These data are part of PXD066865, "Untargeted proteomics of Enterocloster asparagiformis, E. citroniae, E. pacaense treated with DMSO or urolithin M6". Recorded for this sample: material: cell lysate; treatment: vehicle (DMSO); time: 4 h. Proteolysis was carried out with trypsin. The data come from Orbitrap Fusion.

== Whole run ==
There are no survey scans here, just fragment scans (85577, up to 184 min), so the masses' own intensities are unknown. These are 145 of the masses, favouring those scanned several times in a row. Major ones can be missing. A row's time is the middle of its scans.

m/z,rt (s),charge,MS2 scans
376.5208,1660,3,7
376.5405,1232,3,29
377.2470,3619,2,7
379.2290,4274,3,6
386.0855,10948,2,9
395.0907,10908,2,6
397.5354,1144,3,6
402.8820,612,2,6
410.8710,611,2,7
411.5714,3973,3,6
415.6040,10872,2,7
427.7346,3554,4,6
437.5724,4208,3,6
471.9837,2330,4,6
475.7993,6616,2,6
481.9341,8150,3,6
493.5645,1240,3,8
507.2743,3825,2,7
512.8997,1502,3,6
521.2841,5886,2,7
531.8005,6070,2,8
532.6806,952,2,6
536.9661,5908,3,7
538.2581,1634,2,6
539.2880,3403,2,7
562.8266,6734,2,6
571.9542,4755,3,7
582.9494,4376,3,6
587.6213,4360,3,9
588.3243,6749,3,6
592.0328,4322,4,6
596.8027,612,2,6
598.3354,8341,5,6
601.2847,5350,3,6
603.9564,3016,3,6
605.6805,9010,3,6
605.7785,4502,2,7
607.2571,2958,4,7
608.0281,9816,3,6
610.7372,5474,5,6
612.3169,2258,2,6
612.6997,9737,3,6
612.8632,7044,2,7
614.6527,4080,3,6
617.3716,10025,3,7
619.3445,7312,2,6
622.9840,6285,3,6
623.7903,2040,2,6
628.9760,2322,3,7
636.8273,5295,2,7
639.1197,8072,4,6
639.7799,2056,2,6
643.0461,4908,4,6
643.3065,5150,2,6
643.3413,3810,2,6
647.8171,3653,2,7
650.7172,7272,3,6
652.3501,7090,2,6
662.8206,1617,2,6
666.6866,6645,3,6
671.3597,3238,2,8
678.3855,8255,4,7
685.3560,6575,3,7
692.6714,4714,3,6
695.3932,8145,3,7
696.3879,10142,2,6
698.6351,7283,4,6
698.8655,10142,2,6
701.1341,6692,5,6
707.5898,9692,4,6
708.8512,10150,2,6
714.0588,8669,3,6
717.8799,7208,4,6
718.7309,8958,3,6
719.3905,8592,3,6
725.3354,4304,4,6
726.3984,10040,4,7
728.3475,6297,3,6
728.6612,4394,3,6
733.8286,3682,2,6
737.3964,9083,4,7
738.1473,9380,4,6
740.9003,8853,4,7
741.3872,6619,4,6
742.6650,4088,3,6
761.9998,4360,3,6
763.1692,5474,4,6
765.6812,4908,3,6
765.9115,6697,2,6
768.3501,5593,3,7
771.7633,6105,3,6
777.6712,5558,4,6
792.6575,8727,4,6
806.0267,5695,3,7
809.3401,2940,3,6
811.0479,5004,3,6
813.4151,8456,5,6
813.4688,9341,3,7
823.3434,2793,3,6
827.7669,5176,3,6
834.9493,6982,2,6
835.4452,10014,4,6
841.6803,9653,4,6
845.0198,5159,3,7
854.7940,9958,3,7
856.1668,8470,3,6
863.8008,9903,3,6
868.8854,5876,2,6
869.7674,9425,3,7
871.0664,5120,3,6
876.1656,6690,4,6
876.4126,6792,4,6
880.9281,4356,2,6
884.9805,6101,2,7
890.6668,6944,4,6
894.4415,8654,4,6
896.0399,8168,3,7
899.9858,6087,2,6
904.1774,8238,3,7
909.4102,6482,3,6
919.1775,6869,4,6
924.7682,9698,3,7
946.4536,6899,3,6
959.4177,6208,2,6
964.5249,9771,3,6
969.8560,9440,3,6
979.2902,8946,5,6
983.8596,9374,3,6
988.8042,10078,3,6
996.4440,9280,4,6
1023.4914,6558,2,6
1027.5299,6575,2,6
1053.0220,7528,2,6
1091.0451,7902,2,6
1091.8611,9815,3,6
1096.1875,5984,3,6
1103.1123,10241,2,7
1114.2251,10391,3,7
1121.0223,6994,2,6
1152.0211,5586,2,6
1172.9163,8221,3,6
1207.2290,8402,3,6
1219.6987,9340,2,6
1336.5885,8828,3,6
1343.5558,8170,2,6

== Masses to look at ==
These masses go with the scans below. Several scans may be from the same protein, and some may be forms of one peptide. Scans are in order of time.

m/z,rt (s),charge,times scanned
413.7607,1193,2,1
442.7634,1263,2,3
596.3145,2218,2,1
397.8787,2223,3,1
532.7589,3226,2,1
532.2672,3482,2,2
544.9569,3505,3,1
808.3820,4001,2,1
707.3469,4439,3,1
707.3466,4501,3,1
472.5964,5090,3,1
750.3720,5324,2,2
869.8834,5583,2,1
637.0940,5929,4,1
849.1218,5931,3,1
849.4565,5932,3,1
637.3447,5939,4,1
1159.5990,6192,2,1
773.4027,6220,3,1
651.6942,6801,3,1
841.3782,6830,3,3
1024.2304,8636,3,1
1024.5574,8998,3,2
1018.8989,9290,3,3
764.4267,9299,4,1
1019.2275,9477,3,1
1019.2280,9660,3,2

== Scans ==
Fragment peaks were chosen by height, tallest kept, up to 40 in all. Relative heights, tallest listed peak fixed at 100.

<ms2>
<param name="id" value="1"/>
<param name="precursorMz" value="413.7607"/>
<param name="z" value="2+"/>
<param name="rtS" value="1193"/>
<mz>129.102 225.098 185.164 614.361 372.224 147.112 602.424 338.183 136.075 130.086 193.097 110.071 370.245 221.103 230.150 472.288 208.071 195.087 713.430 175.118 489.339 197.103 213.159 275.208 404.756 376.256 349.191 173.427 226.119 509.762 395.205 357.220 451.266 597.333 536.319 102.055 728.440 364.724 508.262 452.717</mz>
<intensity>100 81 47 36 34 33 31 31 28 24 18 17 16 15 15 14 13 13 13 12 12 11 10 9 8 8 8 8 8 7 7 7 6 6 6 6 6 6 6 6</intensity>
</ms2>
Likeliest peptide: SHILTKK (99%)
From: Large ribosomal subunit protein bL35 (rpmI, A0A3E2V740, Enterocloster citroniae)
Peak annotations:
m/z 147.11: y1 +K
m/z 275.21: y2 +K
m/z 376.26: y3 +T
m/z 489.34: y4 +L
m/z 602.42: y5 +I
m/z 370.25: y6++ +H
m/z 225.10: b2 +SH
m/z 338.18: b3 +I
m/z 451.27: b4 +L
m/z 129.10: y1-H2O
m/z 130.09: y1-NH3
m/z 197.10: a2
m/z 404.76: parent-H2O++
m/z 110.07: immonium H

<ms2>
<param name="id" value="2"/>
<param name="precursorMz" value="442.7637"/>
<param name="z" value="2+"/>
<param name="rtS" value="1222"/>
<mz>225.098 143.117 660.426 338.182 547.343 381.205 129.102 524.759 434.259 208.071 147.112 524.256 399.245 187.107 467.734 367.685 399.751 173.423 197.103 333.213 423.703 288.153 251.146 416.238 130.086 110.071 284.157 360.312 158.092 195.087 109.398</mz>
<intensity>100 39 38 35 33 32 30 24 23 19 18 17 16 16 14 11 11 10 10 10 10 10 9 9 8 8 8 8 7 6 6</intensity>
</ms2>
Relative to scan 1, the neutral mass is about 58.01 Da heavier. Recurring here: that scan's b2, b3 and y1. Moved by the same mass, divided by the ion's charge: scan 1's y2 to 333.21, y3 to 434.26, y4 to 547.34, y5 to 660.43, y6++ to 399.25.
Likeliest peptide: SHILTK[Carboxymethyl]K (75%)
From: Large ribosomal subunit protein bL35 (rpmI, A0A3E2V740, Enterocloster citroniae), if the peptide is right
Peak annotations:
m/z 147.11: y1 +K
m/z 333.21: y2 +K[Carboxymethyl]
m/z 434.26: y3 +T
m/z 547.34: y4 +L
m/z 660.43: y5 +I
m/z 399.25: y6++ +H
m/z 225.10: b2 +SH
m/z 338.18: b3 +I
m/z 129.10: y1-H2O
m/z 130.09: y1-NH3
m/z 197.10: a2
m/z 288.15: int. TK[Carboxymethyl]
m/z 110.07: immonium H

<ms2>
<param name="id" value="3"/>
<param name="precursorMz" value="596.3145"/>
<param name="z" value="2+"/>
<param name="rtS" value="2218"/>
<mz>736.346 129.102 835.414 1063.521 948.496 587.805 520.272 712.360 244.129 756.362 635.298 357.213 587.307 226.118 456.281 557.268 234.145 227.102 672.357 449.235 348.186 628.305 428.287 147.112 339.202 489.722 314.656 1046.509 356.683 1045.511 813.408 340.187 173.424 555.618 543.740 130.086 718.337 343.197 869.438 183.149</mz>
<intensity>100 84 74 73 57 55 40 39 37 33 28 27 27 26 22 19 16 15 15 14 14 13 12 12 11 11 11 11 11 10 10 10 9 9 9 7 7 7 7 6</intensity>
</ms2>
Likeliest peptide: KDIVTDATNSK (99%)
From: Large ribosomal subunit protein bL35 (rpmI, A0A3E2V740, Enterocloster citroniae)
Peak annotations:
m/z 147.11: y1 +K
m/z 234.15: y2 +S
m/z 348.19: y3 +N
m/z 449.24: y4 +T
m/z 520.27: y5 +A
m/z 635.30: y6 +D
m/z 736.35: y7 +T
m/z 835.41: y8 +V
m/z 948.50: y9 +I
m/z 1063.52: y10 +D
m/z 244.13: b2 +KD
m/z 357.21: b3 +I
m/z 456.28: b4 +V
m/z 672.36: b6 +TD
m/z 1045.51: b10
m/z 129.10: y1-H2O
m/z 130.09: y1-NH3
m/z 718.34: y7-H2O
m/z 226.12: b2-H2O
m/z 227.10: b2-NH3
m/z 339.20: b3-H2O
m/z 340.19: b3-NH3
m/z 428.29: a4
m/z 587.31: parent-H2O++
m/z 587.81: parent-NH3++
m/z 1046.51: b10 13C

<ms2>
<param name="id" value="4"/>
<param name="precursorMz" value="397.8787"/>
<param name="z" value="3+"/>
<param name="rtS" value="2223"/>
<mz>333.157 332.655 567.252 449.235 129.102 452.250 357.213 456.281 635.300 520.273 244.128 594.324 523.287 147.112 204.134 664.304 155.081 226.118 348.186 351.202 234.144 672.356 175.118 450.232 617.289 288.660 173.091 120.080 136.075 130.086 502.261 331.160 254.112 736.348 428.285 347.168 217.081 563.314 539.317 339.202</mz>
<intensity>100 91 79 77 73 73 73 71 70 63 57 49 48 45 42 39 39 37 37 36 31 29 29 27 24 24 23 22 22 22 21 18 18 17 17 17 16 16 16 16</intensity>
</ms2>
Same neutral mass as scan 3, in a different charge state and at about the same time. The peaks in common include that scan's b6, y1, y2, y3, y4, y5, y6 and y7.
Likeliest peptide: KDIVTDATNSK (99%)
From: Large ribosomal subunit protein bL35 (rpmI, A0A3E2V740, Enterocloster citroniae)
Peak annotations:
m/z 147.11: y1 +K
m/z 234.14: y2 +S
m/z 348.19: y3 +N
m/z 449.24: y4 +T
m/z 520.27: y5 +A
m/z 635.30: y6 +D
m/z 736.35: y7 +T
m/z 244.13: b2 +KD
m/z 357.21: b3 +I
m/z 456.28: b4 +V
m/z 672.36: b6 +TD
m/z 129.10: y1-H2O
m/z 130.09: y1-NH3
m/z 331.16: y3-NH3
m/z 502.26: y5-H2O
m/z 617.29: y6-H2O
m/z 226.12: b2-H2O
m/z 339.20: b3-H2O
m/z 539.32: b5-H2O
m/z 428.29: a4
m/z 155.08: int. AT-H2O
m/z 173.09: int. AT
m/z 217.08: int. TD

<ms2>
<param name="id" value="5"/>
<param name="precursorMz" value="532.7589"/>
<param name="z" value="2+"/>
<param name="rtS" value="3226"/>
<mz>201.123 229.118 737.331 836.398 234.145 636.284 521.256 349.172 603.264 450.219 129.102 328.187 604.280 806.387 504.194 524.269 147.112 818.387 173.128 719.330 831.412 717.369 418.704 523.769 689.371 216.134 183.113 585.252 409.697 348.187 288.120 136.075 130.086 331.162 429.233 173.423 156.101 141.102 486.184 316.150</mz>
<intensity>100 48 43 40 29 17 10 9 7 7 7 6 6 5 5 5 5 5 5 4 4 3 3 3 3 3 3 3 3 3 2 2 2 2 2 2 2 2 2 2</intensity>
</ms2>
Likeliest peptide: DIVTDATN[Deamidated]SK (98%)
From: Large ribosomal subunit protein bL35 (rpmI, A0A3E2V740, Enterocloster citroniae)
Peak annotations:
m/z 147.11: y1 +K
m/z 234.15: y2 +S
m/z 349.17: y3 +N[Deamidated]
m/z 450.22: y4 +T
m/z 521.26: y5 +A
m/z 636.28: y6 +D
m/z 737.33: y7 +T
m/z 836.40: y8 +V
m/z 418.70: y8++
m/z 229.12: b2 +DI
m/z 328.19: b3 +V
m/z 429.23: b4 +T
m/z 129.10: y1-H2O
m/z 130.09: y1-NH3
m/z 216.13: y2-H2O
m/z 331.16: y3-H2O
m/z 818.39: y8-H2O
m/z 409.70: y8-H2O++
m/z 201.12: a2
m/z 288.12: int. TDA
m/z 316.15: int. VTD

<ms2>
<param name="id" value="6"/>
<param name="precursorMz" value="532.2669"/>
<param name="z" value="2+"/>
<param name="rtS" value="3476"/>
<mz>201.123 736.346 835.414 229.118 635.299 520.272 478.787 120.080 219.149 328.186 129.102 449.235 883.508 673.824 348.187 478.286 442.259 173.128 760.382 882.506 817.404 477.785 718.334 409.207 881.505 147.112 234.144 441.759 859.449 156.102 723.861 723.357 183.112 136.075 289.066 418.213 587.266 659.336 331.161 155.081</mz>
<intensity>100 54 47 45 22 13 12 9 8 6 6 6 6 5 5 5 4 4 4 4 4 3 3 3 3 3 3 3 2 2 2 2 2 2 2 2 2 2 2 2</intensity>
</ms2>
Against scan 5, the neutral mass is about 0.98 Da lighter. Shared peaks include scan 5's b2, b3, y1 and y2. Moved by the same mass: that scan's y3 to 348.19, y4 to 449.24, y5 to 520.27, y6 to 635.30, y7 to 736.35.
Likeliest peptide: DIVTDATNSK (99%)
From: Large ribosomal subunit protein bL35 (rpmI, A0A3E2V740, Enterocloster citroniae)
Peak annotations:
m/z 147.11: y1 +K
m/z 234.14: y2 +S
m/z 348.19: y3 +N
m/z 449.24: y4 +T
m/z 520.27: y5 +A
m/z 635.30: y6 +D
m/z 736.35: y7 +T
m/z 835.41: y8 +V
m/z 418.21: y8++
m/z 229.12: b2 +DI
m/z 328.19: b3 +V
m/z 129.10: y1-H2O
m/z 331.16: y3-NH3
m/z 718.33: y7-H2O
m/z 817.40: y8-H2O
m/z 409.21: y8-H2O++
m/z 201.12: a2

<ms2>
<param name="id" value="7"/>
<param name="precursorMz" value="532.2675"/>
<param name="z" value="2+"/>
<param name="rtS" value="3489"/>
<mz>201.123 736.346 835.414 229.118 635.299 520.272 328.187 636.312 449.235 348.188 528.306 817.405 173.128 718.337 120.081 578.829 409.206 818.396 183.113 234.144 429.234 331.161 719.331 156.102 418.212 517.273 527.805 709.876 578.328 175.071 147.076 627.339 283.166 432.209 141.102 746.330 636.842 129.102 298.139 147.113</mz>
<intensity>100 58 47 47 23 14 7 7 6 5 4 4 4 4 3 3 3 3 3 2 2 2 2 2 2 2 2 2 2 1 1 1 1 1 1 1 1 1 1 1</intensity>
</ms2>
The same precursor as scan 6 and at about the same time. Recurring here: scan 6's y2, y3, y4, y5, y6, y7, y8 and y8++.
Likeliest peptide: DIVTDATNSK (99%)
From: Large ribosomal subunit protein bL35 (rpmI, A0A3E2V740, Enterocloster citroniae)
Peak annotations:
m/z 147.11: y1 +K
m/z 234.14: y2 +S
m/z 348.19: y3 +N
m/z 449.24: y4 +T
m/z 520.27: y5 +A
m/z 635.30: y6 +D
m/z 736.35: y7 +T
m/z 835.41: y8 +V
m/z 418.21: y8++
m/z 229.12: b2 +DI
m/z 328.19: b3 +V
m/z 429.23: b4 +T
m/z 129.10: y1-H2O
m/z 331.16: y3-NH3
m/z 432.21: y4-NH3
m/z 718.34: y7-H2O
m/z 817.41: y8-H2O
m/z 818.40: y8-NH3
m/z 409.21: y8-H2O++
m/z 201.12: a2

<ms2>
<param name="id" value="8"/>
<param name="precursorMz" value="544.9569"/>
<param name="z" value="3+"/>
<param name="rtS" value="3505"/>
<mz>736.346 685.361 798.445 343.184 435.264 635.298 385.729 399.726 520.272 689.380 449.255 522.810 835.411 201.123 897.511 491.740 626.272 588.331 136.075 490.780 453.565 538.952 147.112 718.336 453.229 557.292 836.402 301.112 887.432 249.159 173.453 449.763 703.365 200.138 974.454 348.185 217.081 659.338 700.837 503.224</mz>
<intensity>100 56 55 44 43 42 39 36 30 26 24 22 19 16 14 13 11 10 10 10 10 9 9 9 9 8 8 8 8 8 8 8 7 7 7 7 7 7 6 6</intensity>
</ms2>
Against scan 3, the neutral mass is about 441.23 Da heavier. The peaks in common include scan 3's y1, y3, y5, y6, y7 and y8. Shifted by that mass: scan 3's b2 to 685.36 (b5 here), b3 to 798.45 (b6 here), b4 to 897.51 (b7 here).
Likeliest peptide: NLRK[Carboxymethyl]DIVTDATNSK (70%)
From: Large ribosomal subunit protein bL35 (rpmI, A0A3E2V740, Enterocloster citroniae), if the peptide is right
Peak annotations:
m/z 147.11: y1 +K
m/z 348.19: y3 +NS
m/z 520.27: y5 +AT
m/z 635.30: y6 +D
m/z 736.35: y7 +T
m/z 835.41: y8 +V
m/z 703.37: y12++
m/z 685.36: b5
m/z 343.18: b5++
m/z 798.45: b6 +I
m/z 399.73: b6++
m/z 897.51: b7 +V
m/z 449.26: b7++
m/z 557.29: b9++ +TD
m/z 718.34: y7-H2O
m/z 490.78: b8-H2O++
m/z 200.14: a2
m/z 538.95: parent-H2O+++
m/z 201.12: int. VT
m/z 217.08: int. TD

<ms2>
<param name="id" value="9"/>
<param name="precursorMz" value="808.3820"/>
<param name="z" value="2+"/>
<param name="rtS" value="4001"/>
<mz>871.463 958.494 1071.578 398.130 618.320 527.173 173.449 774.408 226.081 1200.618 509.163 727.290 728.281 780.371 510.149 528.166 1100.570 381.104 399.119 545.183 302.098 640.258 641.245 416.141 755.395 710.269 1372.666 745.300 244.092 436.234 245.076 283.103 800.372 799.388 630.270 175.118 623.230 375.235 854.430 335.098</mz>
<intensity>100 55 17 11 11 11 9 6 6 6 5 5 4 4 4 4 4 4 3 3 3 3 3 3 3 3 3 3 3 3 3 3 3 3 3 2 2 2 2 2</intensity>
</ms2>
Likeliest peptide: ENGDELSPGVNETVR (99%)
From: DNA-directed RNA polymerase subunit beta (rpoB, A0ABV1DAL2, Enterocloster hominis)
Peak annotations:
m/z 175.12: y1 +R
m/z 375.24: y3 +TV
m/z 618.32: y5 +NE
m/z 774.41: y7 +GV
m/z 871.46: y8 +P
m/z 436.23: y8++
m/z 958.49: y9 +S
m/z 1071.58: y10 +L
m/z 1200.62: y11 +E
m/z 1372.67: y13 +GD
m/z 244.09: b2 +EN
m/z 416.14: b4 +GD
m/z 545.18: b5 +E
m/z 745.30: b7 +LS
m/z 854.43: y8-NH3
m/z 226.08: b2-H2O
m/z 283.10: b3-H2O
m/z 398.13: b4-H2O
m/z 527.17: b5-H2O
m/z 640.26: b6-H2O
m/z 641.25: b6-NH3
m/z 727.29: b7-H2O
m/z 245.08: int. DE
m/z 302.10: int. GDE

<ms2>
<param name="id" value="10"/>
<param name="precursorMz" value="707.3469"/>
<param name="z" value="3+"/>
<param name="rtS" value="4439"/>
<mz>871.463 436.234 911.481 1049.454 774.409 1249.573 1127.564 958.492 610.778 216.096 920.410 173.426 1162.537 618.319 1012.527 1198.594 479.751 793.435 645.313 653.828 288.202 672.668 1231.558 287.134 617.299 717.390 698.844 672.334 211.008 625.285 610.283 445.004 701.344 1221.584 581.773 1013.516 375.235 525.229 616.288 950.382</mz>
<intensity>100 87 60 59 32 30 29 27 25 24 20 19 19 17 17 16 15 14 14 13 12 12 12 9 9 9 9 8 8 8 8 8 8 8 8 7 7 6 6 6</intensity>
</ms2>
Relative to scan 9, this peptide measures about 504.27 Da heavier. Shared peaks include scan 9's y3, y5, y7, y8, y8++ and y9. Shifted by that mass: that scan's b4 to 920.41 (b8 here), b5 to 1049.45 (b9 here), b7 to 1249.57 (b11 here).
Likeliest peptide: VFTREN[Deamidated]GDELSPGVNETVR (75%)
From: DNA-directed RNA polymerase subunit beta (rpoB, A0ABV1DAL2, Enterocloster hominis), if the peptide is right
Peak annotations:
m/z 375.24: y3 +TVR
m/z 618.32: y5 +NE
m/z 717.39: y6 +V
m/z 774.41: y7 +G
m/z 871.46: y8 +P
m/z 436.23: y8++
m/z 958.49: y9 +S
m/z 479.75: y9++
m/z 920.41: b8
m/z 1049.45: b9 +E
m/z 525.23: b9++
m/z 1162.54: b10 +L
m/z 581.77: b10++
m/z 1249.57: b11 +S
m/z 625.29: b11++
m/z 1231.56: b11-H2O
m/z 616.29: b11-H2O++
m/z 701.34: parent-H2O+++

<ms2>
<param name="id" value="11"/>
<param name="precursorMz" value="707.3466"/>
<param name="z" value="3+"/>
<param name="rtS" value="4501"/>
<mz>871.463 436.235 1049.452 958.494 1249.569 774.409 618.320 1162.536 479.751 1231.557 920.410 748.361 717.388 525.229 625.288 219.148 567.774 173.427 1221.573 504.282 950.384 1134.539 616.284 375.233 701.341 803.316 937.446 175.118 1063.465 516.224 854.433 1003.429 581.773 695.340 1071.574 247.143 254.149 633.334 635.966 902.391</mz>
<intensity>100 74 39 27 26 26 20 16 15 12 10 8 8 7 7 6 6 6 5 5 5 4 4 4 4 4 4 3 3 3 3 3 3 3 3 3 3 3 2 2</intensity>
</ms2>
Against scan 9, the neutral mass is about 504.27 Da heavier. Shared peaks include scan 9's y1, y3, y5, y7, y8, y8++, y9 and y10. Moved by the same mass: that scan's b2 to 748.36 (b6 here), b4 to 920.41 (b8 here), b5 to 1049.45 (b9 here), b7 to 1249.57 (b11 here).
Likeliest peptide: VFTREN[Deamidated]GDELSPGVNETVR (99%)
From: DNA-directed RNA polymerase subunit beta (rpoB, A0ABV1DAL2, Enterocloster hominis)
Peak annotations:
m/z 175.12: y1 +R
m/z 375.23: y3 +TV
m/z 504.28: y4 +E
m/z 618.32: y5 +N
m/z 717.39: y6 +V
m/z 774.41: y7 +G
m/z 871.46: y8 +P
m/z 436.24: y8++
m/z 958.49: y9 +S
m/z 479.75: y9++
m/z 1071.57: y10 +L
m/z 937.45: y17++
m/z 247.14: b2 +VF
m/z 633.33: b5 +TRE
m/z 748.36: b6 +N[Deamidated]
m/z 920.41: b8 +GD
m/z 1049.45: b9 +E
m/z 525.23: b9++
m/z 1162.54: b10 +L
m/z 581.77: b10++
m/z 1249.57: b11 +S
m/z 625.29: b11++
m/z 854.43: y8-NH3
m/z 902.39: b8-H2O
m/z 516.22: b9-H2O++
m/z 1231.56: b11-H2O
m/z 616.28: b11-H2O++
m/z 219.15: a2
m/z 1134.54: a10
m/z 1221.57: a11
m/z 701.34: parent-H2O+++
m/z 254.15: int. PGV

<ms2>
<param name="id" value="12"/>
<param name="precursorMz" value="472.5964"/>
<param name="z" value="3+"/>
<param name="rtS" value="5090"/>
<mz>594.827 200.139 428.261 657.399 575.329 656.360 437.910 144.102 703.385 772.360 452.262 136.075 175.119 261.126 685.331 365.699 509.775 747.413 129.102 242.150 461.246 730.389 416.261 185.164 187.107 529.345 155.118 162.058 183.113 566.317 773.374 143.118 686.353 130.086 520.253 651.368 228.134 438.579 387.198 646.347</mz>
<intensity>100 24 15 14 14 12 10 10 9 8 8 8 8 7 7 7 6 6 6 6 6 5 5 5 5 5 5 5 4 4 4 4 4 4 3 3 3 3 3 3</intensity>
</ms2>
Likeliest peptide: NIGIDRPSFLQR (99%)
From: ABC transporter, permease protein (CLOSTASPAR_00786, C0CUY5, [Clostridium] asparagiforme)
Peak annotations:
m/z 175.12: y1 +R
m/z 416.26: y3 +LQ
m/z 747.41: y6 +PSF
m/z 452.26: y7++ +R
m/z 509.78: y8++ +D
m/z 566.32: y9++ +I
m/z 594.83: y10++ +G
m/z 651.37: y11++ +I
m/z 228.13: b2 +NI
m/z 730.39: y6-NH3
m/z 365.70: y6-NH3++
m/z 200.14: a2
m/z 242.15: int. LQ

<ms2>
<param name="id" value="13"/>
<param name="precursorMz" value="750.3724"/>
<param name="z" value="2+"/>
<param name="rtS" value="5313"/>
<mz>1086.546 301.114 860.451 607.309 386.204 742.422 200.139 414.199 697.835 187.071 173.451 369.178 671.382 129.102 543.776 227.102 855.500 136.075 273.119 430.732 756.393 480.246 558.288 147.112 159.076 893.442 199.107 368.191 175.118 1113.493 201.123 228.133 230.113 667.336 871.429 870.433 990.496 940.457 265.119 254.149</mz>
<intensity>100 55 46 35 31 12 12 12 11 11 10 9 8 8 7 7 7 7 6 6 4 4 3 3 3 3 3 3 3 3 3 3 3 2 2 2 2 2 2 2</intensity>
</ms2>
Likeliest peptide: GENIPEPGVPESFK (99%)
From: DNA-directed RNA polymerase subunit beta (rpoB, A0ABV1DAL2, Enterocloster hominis)
Peak annotations:
m/z 147.11: y1 +K
m/z 607.31: y5
m/z 860.45: y8 +PGV
m/z 430.73: y8++
m/z 1086.55: y10 +PE
m/z 543.78: y10++
m/z 187.07: b2 +GE
m/z 301.11: b3 +N
m/z 414.20: b4 +I
m/z 893.44: b9
m/z 990.50: b10 +P
m/z 129.10: y1-H2O
m/z 159.08: a2
m/z 273.12: a3
m/z 386.20: a4
m/z 199.11: int. PE-CO
m/z 200.14: int. NI-CO
m/z 227.10: int. PE
m/z 228.13: int. NI
m/z 254.15: int. PGV
m/z 480.25: int. PEPGV

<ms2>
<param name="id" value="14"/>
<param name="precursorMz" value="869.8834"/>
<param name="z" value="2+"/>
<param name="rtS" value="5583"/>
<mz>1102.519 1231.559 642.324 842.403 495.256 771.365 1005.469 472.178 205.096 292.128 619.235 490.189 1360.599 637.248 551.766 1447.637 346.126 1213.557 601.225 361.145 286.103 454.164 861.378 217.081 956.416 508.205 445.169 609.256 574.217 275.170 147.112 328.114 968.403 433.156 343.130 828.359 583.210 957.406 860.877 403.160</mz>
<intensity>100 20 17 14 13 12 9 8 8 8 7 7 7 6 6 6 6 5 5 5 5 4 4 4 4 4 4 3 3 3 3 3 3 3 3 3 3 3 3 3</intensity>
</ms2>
Likeliest peptide: FGSSEEPYAEFGYQK (99%)
From: DNA-directed RNA polymerase subunit beta (rpoB, A0ABV1DAL2, Enterocloster hominis)
Peak annotations:
m/z 147.11: y1 +K
m/z 275.17: y2 +Q
m/z 495.26: y4 +GY
m/z 642.32: y5 +F
m/z 771.37: y6 +E
m/z 842.40: y7 +A
m/z 1005.47: y8 +Y
m/z 1102.52: y9 +P
m/z 551.77: y9++
m/z 1231.56: y10 +E
m/z 1360.60: y11 +E
m/z 1447.64: y12 +S
m/z 205.10: b2 +FG
m/z 292.13: b3 +S
m/z 508.21: b5 +SE
m/z 637.25: b6 +E
m/z 968.40: b9 +PYA
m/z 1213.56: y10-H2O
m/z 361.15: b4-H2O
m/z 490.19: b5-H2O
m/z 619.24: b6-H2O
m/z 860.88: parent-H2O++
m/z 861.38: parent-NH3++
m/z 217.08: int. SE
m/z 328.11: int. SEE-H2O
m/z 346.13: int. SEE
m/z 433.16: int. SSEE

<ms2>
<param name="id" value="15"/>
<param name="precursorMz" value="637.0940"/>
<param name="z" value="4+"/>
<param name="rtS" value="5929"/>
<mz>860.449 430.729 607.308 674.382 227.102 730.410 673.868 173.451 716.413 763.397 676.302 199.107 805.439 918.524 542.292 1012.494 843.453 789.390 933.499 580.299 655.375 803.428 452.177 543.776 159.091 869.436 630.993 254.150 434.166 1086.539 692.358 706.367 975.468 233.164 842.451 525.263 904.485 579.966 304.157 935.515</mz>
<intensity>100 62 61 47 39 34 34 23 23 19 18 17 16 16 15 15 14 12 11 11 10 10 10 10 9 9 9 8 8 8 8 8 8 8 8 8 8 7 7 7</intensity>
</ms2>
Relative to scan 13, the neutral mass is about 1045.62 Da heavier. Shared peaks include that scan's y5, y8, y8++, y10 and y10++.
Likeliest peptide: VKTYEAIIKGENIPEPGVPESFK (90%)
From: DNA-directed RNA polymerase subunit beta (rpoB, A0ABV1DAL2, Enterocloster hominis)
Peak annotations:
m/z 607.31: y5
m/z 304.16: y5++
m/z 706.37: y6 +V
m/z 763.40: y7 +G
m/z 860.45: y8 +P
m/z 430.73: y8++
m/z 1086.54: y10 +PE
m/z 543.78: y10++
m/z 580.30: y21++++
m/z 692.36: b6
m/z 805.44: b7 +I
m/z 918.52: b8 +I
m/z 673.87: b12++
m/z 730.41: b13++ +I
m/z 843.45: b15++ +PE
m/z 199.11: int. PE-CO
m/z 227.10: int. PE
m/z 254.15: int. PGV

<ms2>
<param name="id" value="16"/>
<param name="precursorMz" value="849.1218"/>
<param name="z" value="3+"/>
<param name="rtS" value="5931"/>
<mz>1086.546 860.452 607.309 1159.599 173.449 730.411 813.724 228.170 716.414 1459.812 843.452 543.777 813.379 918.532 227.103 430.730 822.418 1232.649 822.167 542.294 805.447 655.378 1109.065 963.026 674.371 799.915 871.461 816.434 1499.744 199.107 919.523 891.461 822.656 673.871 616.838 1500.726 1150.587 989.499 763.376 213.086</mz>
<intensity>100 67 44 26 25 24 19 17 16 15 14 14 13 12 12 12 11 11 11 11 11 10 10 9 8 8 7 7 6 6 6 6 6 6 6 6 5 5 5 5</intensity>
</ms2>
The same neutral mass as scan 15, at another charge and at about the same time. Recurring here: scan 15's b12++, b13++, b15++, y5, y8, y8++, y10 and y10++.
Likeliest peptide: VKTYEAIIKGENIPEPGVPESFK (99%)
From: DNA-directed RNA polymerase subunit beta (rpoB, A0ABV1DAL2, Enterocloster hominis)
Peak annotations:
m/z 607.31: y5
m/z 860.45: y8 +PGV
m/z 430.73: y8++
m/z 989.50: y9 +E
m/z 1086.55: y10 +P
m/z 543.78: y10++
m/z 1499.74: y14
m/z 963.03: y18++
m/z 1109.07: y20++ +YE
m/z 1159.60: y21++ +T
m/z 228.17: b2 +VK
m/z 805.45: b7
m/z 918.53: b8 +I
m/z 673.87: b12++
m/z 1459.81: b13 +I
m/z 730.41: b13++
m/z 843.45: b15++ +PE
m/z 1150.59: y21-H2O++
m/z 199.11: int. PE-CO
m/z 227.10: int. PE
m/z 674.37: b12++ 13C

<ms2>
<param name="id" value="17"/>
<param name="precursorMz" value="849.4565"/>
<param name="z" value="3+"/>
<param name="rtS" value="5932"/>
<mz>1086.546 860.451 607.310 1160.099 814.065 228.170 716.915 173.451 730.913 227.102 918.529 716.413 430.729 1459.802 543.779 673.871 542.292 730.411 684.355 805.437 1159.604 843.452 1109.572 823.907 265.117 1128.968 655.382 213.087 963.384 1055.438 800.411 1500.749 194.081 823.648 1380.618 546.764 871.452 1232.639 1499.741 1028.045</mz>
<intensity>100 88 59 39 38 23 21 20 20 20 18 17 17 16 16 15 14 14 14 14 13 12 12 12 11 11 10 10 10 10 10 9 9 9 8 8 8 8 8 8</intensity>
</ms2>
Likeliest peptide: VKTYEAIIKGENIPEPGVPESFK at M+1 (90%)
From: DNA-directed RNA polymerase subunit beta (rpoB, A0ABV1DAL2, Enterocloster hominis)
Peak annotations:
m/z 607.31: y5
m/z 860.45: y8 +PGV
m/z 430.73: y8++
m/z 1086.55: y10 +PE
m/z 543.78: y10++
m/z 1499.74: y14
m/z 1159.60: y21++
m/z 228.17: b2 +VK
m/z 805.44: b7
m/z 918.53: b8 +I
m/z 673.87: b12++
m/z 1459.80: b13 +I
m/z 730.41: b13++
m/z 843.45: b15++ +PE
m/z 227.10: int. PE
m/z 265.12: int. TY
m/z 730.91: b13++ 13C
m/z 1160.10: y21++ 13C
m/z 1500.75: y14 13C

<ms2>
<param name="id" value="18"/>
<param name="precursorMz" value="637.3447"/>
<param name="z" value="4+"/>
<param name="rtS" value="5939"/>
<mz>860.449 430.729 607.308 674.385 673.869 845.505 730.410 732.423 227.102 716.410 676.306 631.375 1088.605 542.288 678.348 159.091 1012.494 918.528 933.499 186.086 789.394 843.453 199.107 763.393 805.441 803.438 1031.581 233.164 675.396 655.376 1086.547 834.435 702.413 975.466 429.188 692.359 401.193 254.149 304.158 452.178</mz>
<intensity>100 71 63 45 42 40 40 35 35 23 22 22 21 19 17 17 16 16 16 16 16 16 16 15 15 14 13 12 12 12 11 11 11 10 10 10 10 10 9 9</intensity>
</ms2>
Likeliest peptide: VKTYEAIIKGENIPEPGVPESFK at M+1 (90%)
From: DNA-directed RNA polymerase subunit beta (rpoB, A0ABV1DAL2, Enterocloster hominis)
Peak annotations:
m/z 607.31: y5
m/z 304.16: y5++
m/z 763.39: y7 +GV
m/z 860.45: y8 +P
m/z 430.73: y8++
m/z 1086.55: y10 +PE
m/z 692.36: b6
m/z 805.44: b7 +I
m/z 918.53: b8 +I
m/z 673.87: b12++
m/z 730.41: b13++ +I
m/z 843.45: b15++ +PE
m/z 199.11: int. PE-CO
m/z 227.10: int. PE
m/z 254.15: int. PGV

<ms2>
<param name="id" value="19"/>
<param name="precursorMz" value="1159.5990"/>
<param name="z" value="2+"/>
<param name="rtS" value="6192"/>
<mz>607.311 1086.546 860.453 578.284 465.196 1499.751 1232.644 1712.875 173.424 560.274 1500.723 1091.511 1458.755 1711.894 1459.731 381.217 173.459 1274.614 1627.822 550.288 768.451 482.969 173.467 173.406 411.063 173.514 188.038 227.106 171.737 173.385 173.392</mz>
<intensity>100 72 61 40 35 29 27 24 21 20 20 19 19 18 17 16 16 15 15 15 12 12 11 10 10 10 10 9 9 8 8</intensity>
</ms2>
Compared with scan 16, the neutral mass is about 227.16 Da lighter. The peaks in common include scan 16's y5, y8, y10 and y14. Moved by the same mass: that scan's b7 to 578.28 (b5 here), b13 to 1232.64 (b11 here).
Likeliest peptide: TYEAIIKGENIPEPGVPESFK (90%)
From: DNA-directed RNA polymerase subunit beta (rpoB, A0ABV1DAL2, Enterocloster hominis)
Peak annotations:
m/z 381.22: y3 +SFK
m/z 607.31: y5 +PE
m/z 860.45: y8 +PGV
m/z 1086.55: y10 +PE
m/z 1499.75: y14
m/z 1627.82: y15 +K
m/z 465.20: b4
m/z 578.28: b5 +I
m/z 1232.64: b11
m/z 1458.76: b13 +PE
m/z 1711.89: b16 +PGV
m/z 560.27: b5-H2O
m/z 550.29: a5

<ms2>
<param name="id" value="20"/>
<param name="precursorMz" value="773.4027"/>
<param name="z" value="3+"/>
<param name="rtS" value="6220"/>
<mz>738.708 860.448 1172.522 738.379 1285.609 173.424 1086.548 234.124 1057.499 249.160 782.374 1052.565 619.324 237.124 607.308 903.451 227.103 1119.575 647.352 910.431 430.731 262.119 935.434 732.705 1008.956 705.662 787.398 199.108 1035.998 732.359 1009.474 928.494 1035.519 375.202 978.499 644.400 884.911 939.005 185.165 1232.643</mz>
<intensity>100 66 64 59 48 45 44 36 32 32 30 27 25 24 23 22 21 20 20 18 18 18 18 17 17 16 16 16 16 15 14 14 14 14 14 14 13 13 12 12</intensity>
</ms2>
Same neutral mass as scan 19, at another charge and at about the same time. Recurring here: that scan's b11, y5, y8 and y10.
Likeliest peptide: TYEAIIKGENIPEPGVPESFK (60%)
From: DNA-directed RNA polymerase subunit beta (rpoB, A0ABV1DAL2, Enterocloster hominis), if the peptide is right
Peak annotations:
m/z 607.31: y5
m/z 860.45: y8 +PGV
m/z 430.73: y8++
m/z 1086.55: y10 +PE
m/z 1119.58: b10
m/z 1232.64: b11 +I
m/z 237.12: a2

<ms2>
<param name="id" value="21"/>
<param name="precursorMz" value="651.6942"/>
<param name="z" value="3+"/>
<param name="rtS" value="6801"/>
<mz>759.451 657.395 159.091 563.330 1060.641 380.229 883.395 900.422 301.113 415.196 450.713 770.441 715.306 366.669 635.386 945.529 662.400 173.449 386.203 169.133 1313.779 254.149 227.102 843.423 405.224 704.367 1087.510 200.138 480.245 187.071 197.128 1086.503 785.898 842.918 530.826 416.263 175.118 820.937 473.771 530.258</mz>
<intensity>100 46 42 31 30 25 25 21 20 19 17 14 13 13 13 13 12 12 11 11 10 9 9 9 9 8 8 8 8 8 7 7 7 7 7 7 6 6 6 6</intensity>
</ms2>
Compared with scan 13, the neutral mass is about 453.33 Da heavier. The peaks in common include scan 13's b2 and b3. Shifted by that mass, divided by the ion's charge: scan 13's y5 to 1060.64 (y9 here), y8 to 1313.78 (y12 here), y8++ to 657.40 (y12++ here), y10++ to 770.44 (y14++ here).
Likeliest peptide: GENIPEPGVPESFKVLLK (90%)
From: DNA-directed RNA polymerase subunit beta (rpoB, A0ABV1DAL2, Enterocloster hominis)
Peak annotations:
m/z 1060.64: y9
m/z 530.83: y9++
m/z 1313.78: y12 +PGV
m/z 657.40: y12++
m/z 770.44: y14++ +PE
m/z 187.07: b2 +GE
m/z 301.11: b3 +N
m/z 254.15: int. PGV
m/z 480.25: int. PEPGV

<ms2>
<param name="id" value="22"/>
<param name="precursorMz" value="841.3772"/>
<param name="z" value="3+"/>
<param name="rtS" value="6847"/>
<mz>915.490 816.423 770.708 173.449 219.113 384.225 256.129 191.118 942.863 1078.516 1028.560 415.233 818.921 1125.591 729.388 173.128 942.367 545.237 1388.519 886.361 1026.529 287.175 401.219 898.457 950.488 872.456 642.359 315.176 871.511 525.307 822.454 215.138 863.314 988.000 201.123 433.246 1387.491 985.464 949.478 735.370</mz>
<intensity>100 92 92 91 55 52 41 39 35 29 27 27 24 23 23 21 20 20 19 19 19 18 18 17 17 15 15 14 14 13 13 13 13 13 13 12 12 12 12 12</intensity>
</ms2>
Likeliest peptide: no peptide assigned

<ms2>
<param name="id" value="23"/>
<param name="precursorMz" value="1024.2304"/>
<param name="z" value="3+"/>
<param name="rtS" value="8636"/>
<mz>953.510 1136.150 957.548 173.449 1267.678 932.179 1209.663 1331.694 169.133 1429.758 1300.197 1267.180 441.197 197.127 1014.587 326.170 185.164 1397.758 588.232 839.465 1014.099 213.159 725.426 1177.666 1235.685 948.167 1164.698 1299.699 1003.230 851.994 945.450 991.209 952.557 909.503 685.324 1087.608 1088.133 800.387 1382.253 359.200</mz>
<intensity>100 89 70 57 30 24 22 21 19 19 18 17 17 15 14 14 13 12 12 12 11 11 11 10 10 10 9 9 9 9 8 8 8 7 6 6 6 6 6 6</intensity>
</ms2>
Likeliest peptide: VLPVEDM[Oxidation]PFLPNGRPLDIVLNPLGVPSR (99%)
From: DNA-directed RNA polymerase subunit beta (rpoB, A0ABV1DAL2, Enterocloster hominis)
Peak annotations:
m/z 359.20: y3 +PSR
m/z 725.43: y7
m/z 839.47: y8 +N
m/z 952.56: y9 +L
m/z 1164.70: y11 +IV
m/z 851.99: y16++
m/z 957.55: y18++ +PN
m/z 1014.10: y19++ +L
m/z 1087.61: y20++ +F
m/z 1136.15: y21++ +P
m/z 1209.66: y22++ +M[Oxidation]
m/z 1267.18: y23++ +D
m/z 1331.69: y24++ +E
m/z 1429.76: y26++ +PV
m/z 953.51: y26+++
m/z 991.21: y27+++ +L
m/z 213.16: b2 +VL
m/z 800.39: b7
m/z 1177.67: y22-CH4SO++
m/z 1299.70: y24-CH4SO++
m/z 1397.76: y26-CH4SO++
m/z 185.16: a2
m/z 169.13: int. PV-CO
m/z 197.13: int. PV
m/z 326.17: int. PVE
m/z 441.20: int. PVED
m/z 588.23: int. PVEDM[Oxidation]
m/z 1267.68: y23++ 13C
m/z 1300.20: y24-CH4SO++ 13C

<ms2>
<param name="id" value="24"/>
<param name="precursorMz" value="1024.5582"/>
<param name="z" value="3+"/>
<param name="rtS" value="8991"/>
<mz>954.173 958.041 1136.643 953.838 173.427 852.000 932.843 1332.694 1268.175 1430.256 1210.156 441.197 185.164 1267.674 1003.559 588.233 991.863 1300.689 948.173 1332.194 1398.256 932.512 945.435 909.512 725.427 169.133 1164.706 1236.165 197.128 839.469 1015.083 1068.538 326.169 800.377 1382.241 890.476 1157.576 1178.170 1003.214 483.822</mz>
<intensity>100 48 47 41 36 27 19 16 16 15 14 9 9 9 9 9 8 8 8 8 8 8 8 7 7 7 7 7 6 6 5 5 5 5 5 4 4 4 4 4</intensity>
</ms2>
Against scan 23, this peptide measures about 0.98 Da heavier. Shared peaks include scan 23's b7, y7, y8, y11 and y16++. Moved by the same mass, divided by the ion's charge: that scan's y18++ to 958.04, y21++ to 1136.64, y22++ to 1210.16, y23++ to 1267.67, y24++ to 1332.19.
Likeliest peptide: VLPVEDM[Oxidation]PFLPN[Deamidated]GRPLDIVLNPLGVPSR (90%)
From: DNA-directed RNA polymerase subunit beta (rpoB, A0ABV1DAL2, Enterocloster hominis)
Peak annotations:
m/z 725.43: y7
m/z 839.47: y8 +N
m/z 1164.71: y11 +IVL
m/z 852.00: y16++
m/z 909.51: y17++ +N[Deamidated]
m/z 958.04: y18++ +P
m/z 1136.64: y21++ +PFL
m/z 1210.16: y22++ +M[Oxidation]
m/z 1267.67: y23++ +D
m/z 1332.19: y24++ +E
m/z 1430.26: y26++ +PV
m/z 953.84: y26+++
m/z 800.38: b7
m/z 1157.58: b10 +PFL
m/z 1398.26: y26-CH4SO++
m/z 185.16: a2
m/z 326.17: int. PVE
m/z 441.20: int. PVED
m/z 588.23: int. PVEDM[Oxidation]
m/z 954.17: y26+++ 13C
m/z 1268.18: y23++ 13C
m/z 1332.69: y24++ 13C

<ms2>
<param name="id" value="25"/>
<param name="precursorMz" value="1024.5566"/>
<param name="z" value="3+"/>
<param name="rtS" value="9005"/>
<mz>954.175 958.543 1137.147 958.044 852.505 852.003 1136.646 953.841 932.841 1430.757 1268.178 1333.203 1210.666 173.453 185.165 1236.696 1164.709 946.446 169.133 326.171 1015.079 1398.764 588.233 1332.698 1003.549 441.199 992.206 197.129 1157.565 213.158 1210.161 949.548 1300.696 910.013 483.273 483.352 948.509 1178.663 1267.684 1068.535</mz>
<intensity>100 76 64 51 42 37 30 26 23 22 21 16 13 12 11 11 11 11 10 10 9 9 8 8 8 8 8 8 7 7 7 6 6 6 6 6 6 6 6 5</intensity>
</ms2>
Likeliest peptide: unidentified

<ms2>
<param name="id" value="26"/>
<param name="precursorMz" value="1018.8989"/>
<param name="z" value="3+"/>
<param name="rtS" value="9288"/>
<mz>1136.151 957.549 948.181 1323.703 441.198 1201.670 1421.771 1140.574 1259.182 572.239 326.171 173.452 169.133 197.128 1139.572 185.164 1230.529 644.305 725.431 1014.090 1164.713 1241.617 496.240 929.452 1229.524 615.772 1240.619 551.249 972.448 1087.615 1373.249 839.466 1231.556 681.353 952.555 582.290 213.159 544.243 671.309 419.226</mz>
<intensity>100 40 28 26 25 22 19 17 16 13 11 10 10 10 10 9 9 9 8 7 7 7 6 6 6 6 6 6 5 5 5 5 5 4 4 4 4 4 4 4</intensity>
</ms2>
Against scan 23, this peptide measures about 15.99 Da lighter. Recurring here: scan 23's y7, y8, y9, y11, y18++, y19++, y20++ and y21++. Shifted by that mass, divided by the ion's charge: scan 23's y22++ to 1201.67, y23++ to 1259.18, y24++ to 1323.70, y26++ to 1421.77, y26+++ to 948.18.
Likeliest peptide: VLPVEDMPFLPNGRPLDIVLNPLGVPSR (90%)
From: DNA-directed RNA polymerase subunit beta (rpoB, A0ABV1DAL2, Enterocloster hominis)
Peak annotations:
m/z 725.43: y7
m/z 839.47: y8 +N
m/z 952.56: y9 +L
m/z 1164.71: y11 +IV
m/z 957.55: y18++
m/z 1014.09: y19++ +L
m/z 1087.62: y20++ +F
m/z 1136.15: y21++ +P
m/z 1201.67: y22++ +M
m/z 1259.18: y23++ +D
m/z 1323.70: y24++ +E
m/z 1373.25: y25++ +V
m/z 1421.77: y26++ +P
m/z 948.18: y26+++
m/z 213.16: b2 +VL
m/z 185.16: a2
m/z 169.13: int. PV-CO
m/z 197.13: int. PV
m/z 326.17: int. PVE
m/z 441.20: int. PVED
m/z 572.24: int. PVEDM

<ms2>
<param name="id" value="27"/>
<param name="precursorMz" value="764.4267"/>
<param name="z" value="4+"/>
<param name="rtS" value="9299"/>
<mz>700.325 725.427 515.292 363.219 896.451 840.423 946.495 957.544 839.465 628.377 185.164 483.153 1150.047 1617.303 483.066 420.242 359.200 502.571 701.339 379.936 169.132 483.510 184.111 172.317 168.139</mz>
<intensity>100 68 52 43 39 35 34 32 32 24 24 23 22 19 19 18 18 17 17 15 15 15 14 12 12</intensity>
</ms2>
Same neutral mass as scan 26, at another charge and at about the same time. Shared peaks include that scan's y7, y8 and y18++.
Likeliest peptide: VLPVEDMPFLPNGRPLDIVLNPLGVPSR (60%)
From: DNA-directed RNA polymerase subunit beta (rpoB, A0ABV1DAL2, Enterocloster hominis), if the peptide is right
Peak annotations:
m/z 359.20: y3 +PSR
m/z 515.29: y5 +GV
m/z 628.38: y6 +L
m/z 725.43: y7 +P
m/z 363.22: y7++
m/z 839.47: y8 +N
m/z 420.24: y8++
m/z 957.54: y18++
m/z 185.16: a2

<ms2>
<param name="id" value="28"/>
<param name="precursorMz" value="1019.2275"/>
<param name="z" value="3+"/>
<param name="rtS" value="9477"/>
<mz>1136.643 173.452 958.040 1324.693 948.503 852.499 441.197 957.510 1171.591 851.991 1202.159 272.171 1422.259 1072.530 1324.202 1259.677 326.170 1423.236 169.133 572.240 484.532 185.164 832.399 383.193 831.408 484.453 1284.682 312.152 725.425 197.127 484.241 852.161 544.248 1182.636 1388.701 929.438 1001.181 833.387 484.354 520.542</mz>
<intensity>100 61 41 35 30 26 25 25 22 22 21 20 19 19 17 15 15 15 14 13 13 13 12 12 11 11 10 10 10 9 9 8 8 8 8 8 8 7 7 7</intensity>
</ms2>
Compared with scan 26, this peptide measures about 0.99 Da heavier. Shared peaks include that scan's y7. Moved by the same mass, divided by the ion's charge: that scan's y18++ to 958.04, y21++ to 1136.64, y22++ to 1202.16, y23++ to 1259.68, y24++ to 1324.20.
Likeliest peptide: VLPVEDMPFLPN[Deamidated]GRPLDIVLNPLGVPSR (80%); alternatively VLPVEDMPFLPNGRPLDIVLN[Deamidated]PLGVPSR (5%)
From: DNA-directed RNA polymerase subunit beta (rpoB, A0ABV1DAL2, Enterocloster hominis)
Peak annotations, taking the likeliest candidate:
m/z 725.43: y7
m/z 851.99: y16++
m/z 958.04: y18++ +PN[Deamidated]
m/z 1136.64: y21++ +PFL
m/z 1202.16: y22++ +M
m/z 1259.68: y23++ +D
m/z 1324.20: y24++ +E
m/z 1422.26: y26++ +PV
m/z 948.50: y26+++
m/z 185.16: a2
m/z 326.17: int. PVE
m/z 383.19: int. LPN[Deamidated]G
m/z 441.20: int. PVED
m/z 572.24: int. PVEDM
m/z 852.50: y16++ 13C
m/z 1324.69: y24++ 13C

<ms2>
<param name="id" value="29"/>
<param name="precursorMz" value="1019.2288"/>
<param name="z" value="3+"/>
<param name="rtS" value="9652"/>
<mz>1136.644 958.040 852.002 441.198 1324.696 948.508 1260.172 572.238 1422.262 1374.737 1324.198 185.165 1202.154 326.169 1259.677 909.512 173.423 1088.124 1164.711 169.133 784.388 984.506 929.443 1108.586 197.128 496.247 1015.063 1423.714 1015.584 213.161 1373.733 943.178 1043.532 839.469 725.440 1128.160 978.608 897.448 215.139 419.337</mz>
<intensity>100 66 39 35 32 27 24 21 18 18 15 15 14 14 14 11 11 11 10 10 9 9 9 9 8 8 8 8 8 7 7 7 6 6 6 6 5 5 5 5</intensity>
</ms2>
Compared with scan 26, this peptide measures about 0.99 Da heavier. Shared peaks include scan 26's b2, y8 and y11. Moved by the same mass, divided by the ion's charge: scan 26's y18++ to 958.04, y20++ to 1088.12, y21++ to 1136.64, y22++ to 1202.15, y23++ to 1259.68.
Likeliest peptide: VLPVEDMPFLPN[Deamidated]GRPLDIVLNPLGVPSR (90%)
From: DNA-directed RNA polymerase subunit beta (rpoB, A0ABV1DAL2, Enterocloster hominis)
Peak annotations:
m/z 839.47: y8
m/z 1164.71: y11 +IVL
m/z 852.00: y16++
m/z 909.51: y17++ +N[Deamidated]
m/z 958.04: y18++ +P
m/z 1088.12: y20++ +FL
m/z 1136.64: y21++ +P
m/z 1202.15: y22++ +M
m/z 1259.68: y23++ +D
m/z 1324.20: y24++ +E
m/z 1373.73: y25++ +V
m/z 1422.26: y26++ +P
m/z 948.51: y26+++
m/z 213.16: b2 +VL
m/z 784.39: b7
m/z 185.17: a2
m/z 169.13: int. PV-CO
m/z 197.13: int. PV
m/z 326.17: int. PVE
m/z 441.20: int. PVED
m/z 572.24: int. PVEDM
m/z 1260.17: y23++ 13C
m/z 1324.70: y24++ 13C

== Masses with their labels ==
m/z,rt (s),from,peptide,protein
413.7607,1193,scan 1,SHILTKK,rpmI
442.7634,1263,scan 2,SHILTK[Carboxymethyl]K (uncertain),"rpmI, if the peptide is right"
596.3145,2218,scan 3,KDIVTDATNSK,rpmI
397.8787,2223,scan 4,KDIVTDATNSK,rpmI
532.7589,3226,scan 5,DIVTDATN[Deamidated]SK,rpmI
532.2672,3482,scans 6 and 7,DIVTDATNSK,rpmI
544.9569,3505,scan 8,NLRK[Carboxymethyl]DIVTDATNSK (uncertain),"rpmI, if the peptide is right"
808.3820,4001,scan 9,ENGDELSPGVNETVR,rpoB
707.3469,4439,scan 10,VFTREN[Deamidated]GDELSPGVNETVR (uncertain),"rpoB, if the peptide is right"
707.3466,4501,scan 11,VFTREN[Deamidated]GDELSPGVNETVR,rpoB
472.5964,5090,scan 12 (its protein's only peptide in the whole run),NIGIDRPSFLQR,"ABC transporter, permease protein (C0CUY5) (rests on one peptide)"
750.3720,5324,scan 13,GENIPEPGVPESFK,rpoB
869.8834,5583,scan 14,FGSSEEPYAEFGYQK,rpoB
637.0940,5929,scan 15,VKTYEAIIKGENIPEPGVPESFK,rpoB
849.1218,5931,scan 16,VKTYEAIIKGENIPEPGVPESFK,rpoB
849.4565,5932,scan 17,VKTYEAIIKGENIPEPGVPESFK at M+1,rpoB
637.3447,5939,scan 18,VKTYEAIIKGENIPEPGVPESFK at M+1,rpoB
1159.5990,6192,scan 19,TYEAIIKGENIPEPGVPESFK,rpoB
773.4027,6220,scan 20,TYEAIIKGENIPEPGVPESFK (uncertain),"rpoB, if the peptide is right"
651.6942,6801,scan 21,GENIPEPGVPESFKVLLK,rpoB
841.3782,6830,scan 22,unknown,-
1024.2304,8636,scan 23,VLPVEDM[Oxidation]PFLPNGRPLDIVLNPLGVPSR,rpoB
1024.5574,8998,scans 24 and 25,VLPVEDM[Oxidation]PFLPN[Deamidated]GRPLDIVLNPLGVPSR,rpoB
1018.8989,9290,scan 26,VLPVEDMPFLPNGRPLDIVLNPLGVPSR,rpoB
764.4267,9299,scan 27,VLPVEDMPFLPNGRPLDIVLNPLGVPSR (uncertain),"rpoB, if the peptide is right"
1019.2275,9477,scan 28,VLPVEDMPFLPN[Deamidated]GRPLDIVLNPLGVPSR (site uncertain),rpoB
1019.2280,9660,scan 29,VLPVEDMPFLPN[Deamidated]GRPLDIVLNPLGVPSR,rpoB

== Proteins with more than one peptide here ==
- Scans 1, 3, 4, 5, 6 and 7: 3 peptides of Large ribosomal subunit protein bL35 (rpmI, A0A3E2V740, Enterocloster citroniae). These scans cover residues 30-36 and 46-56 of its 65 residues. Scans 2 and 8 may belong here too.
- Scans 9, 11, 13, 14, 15, 16, 17, 18, 19, 21, 23, 24, 26, 28 and 29: 8 peptides of DNA-directed RNA polymerase subunit beta (rpoB, A0ABV1DAL2, Enterocloster hominis). These scans cover residues 914-932, 960-987, 1169-1195 and 1237-1251 of its 1296 residues. Scans 10, 20 and 27 may belong here too.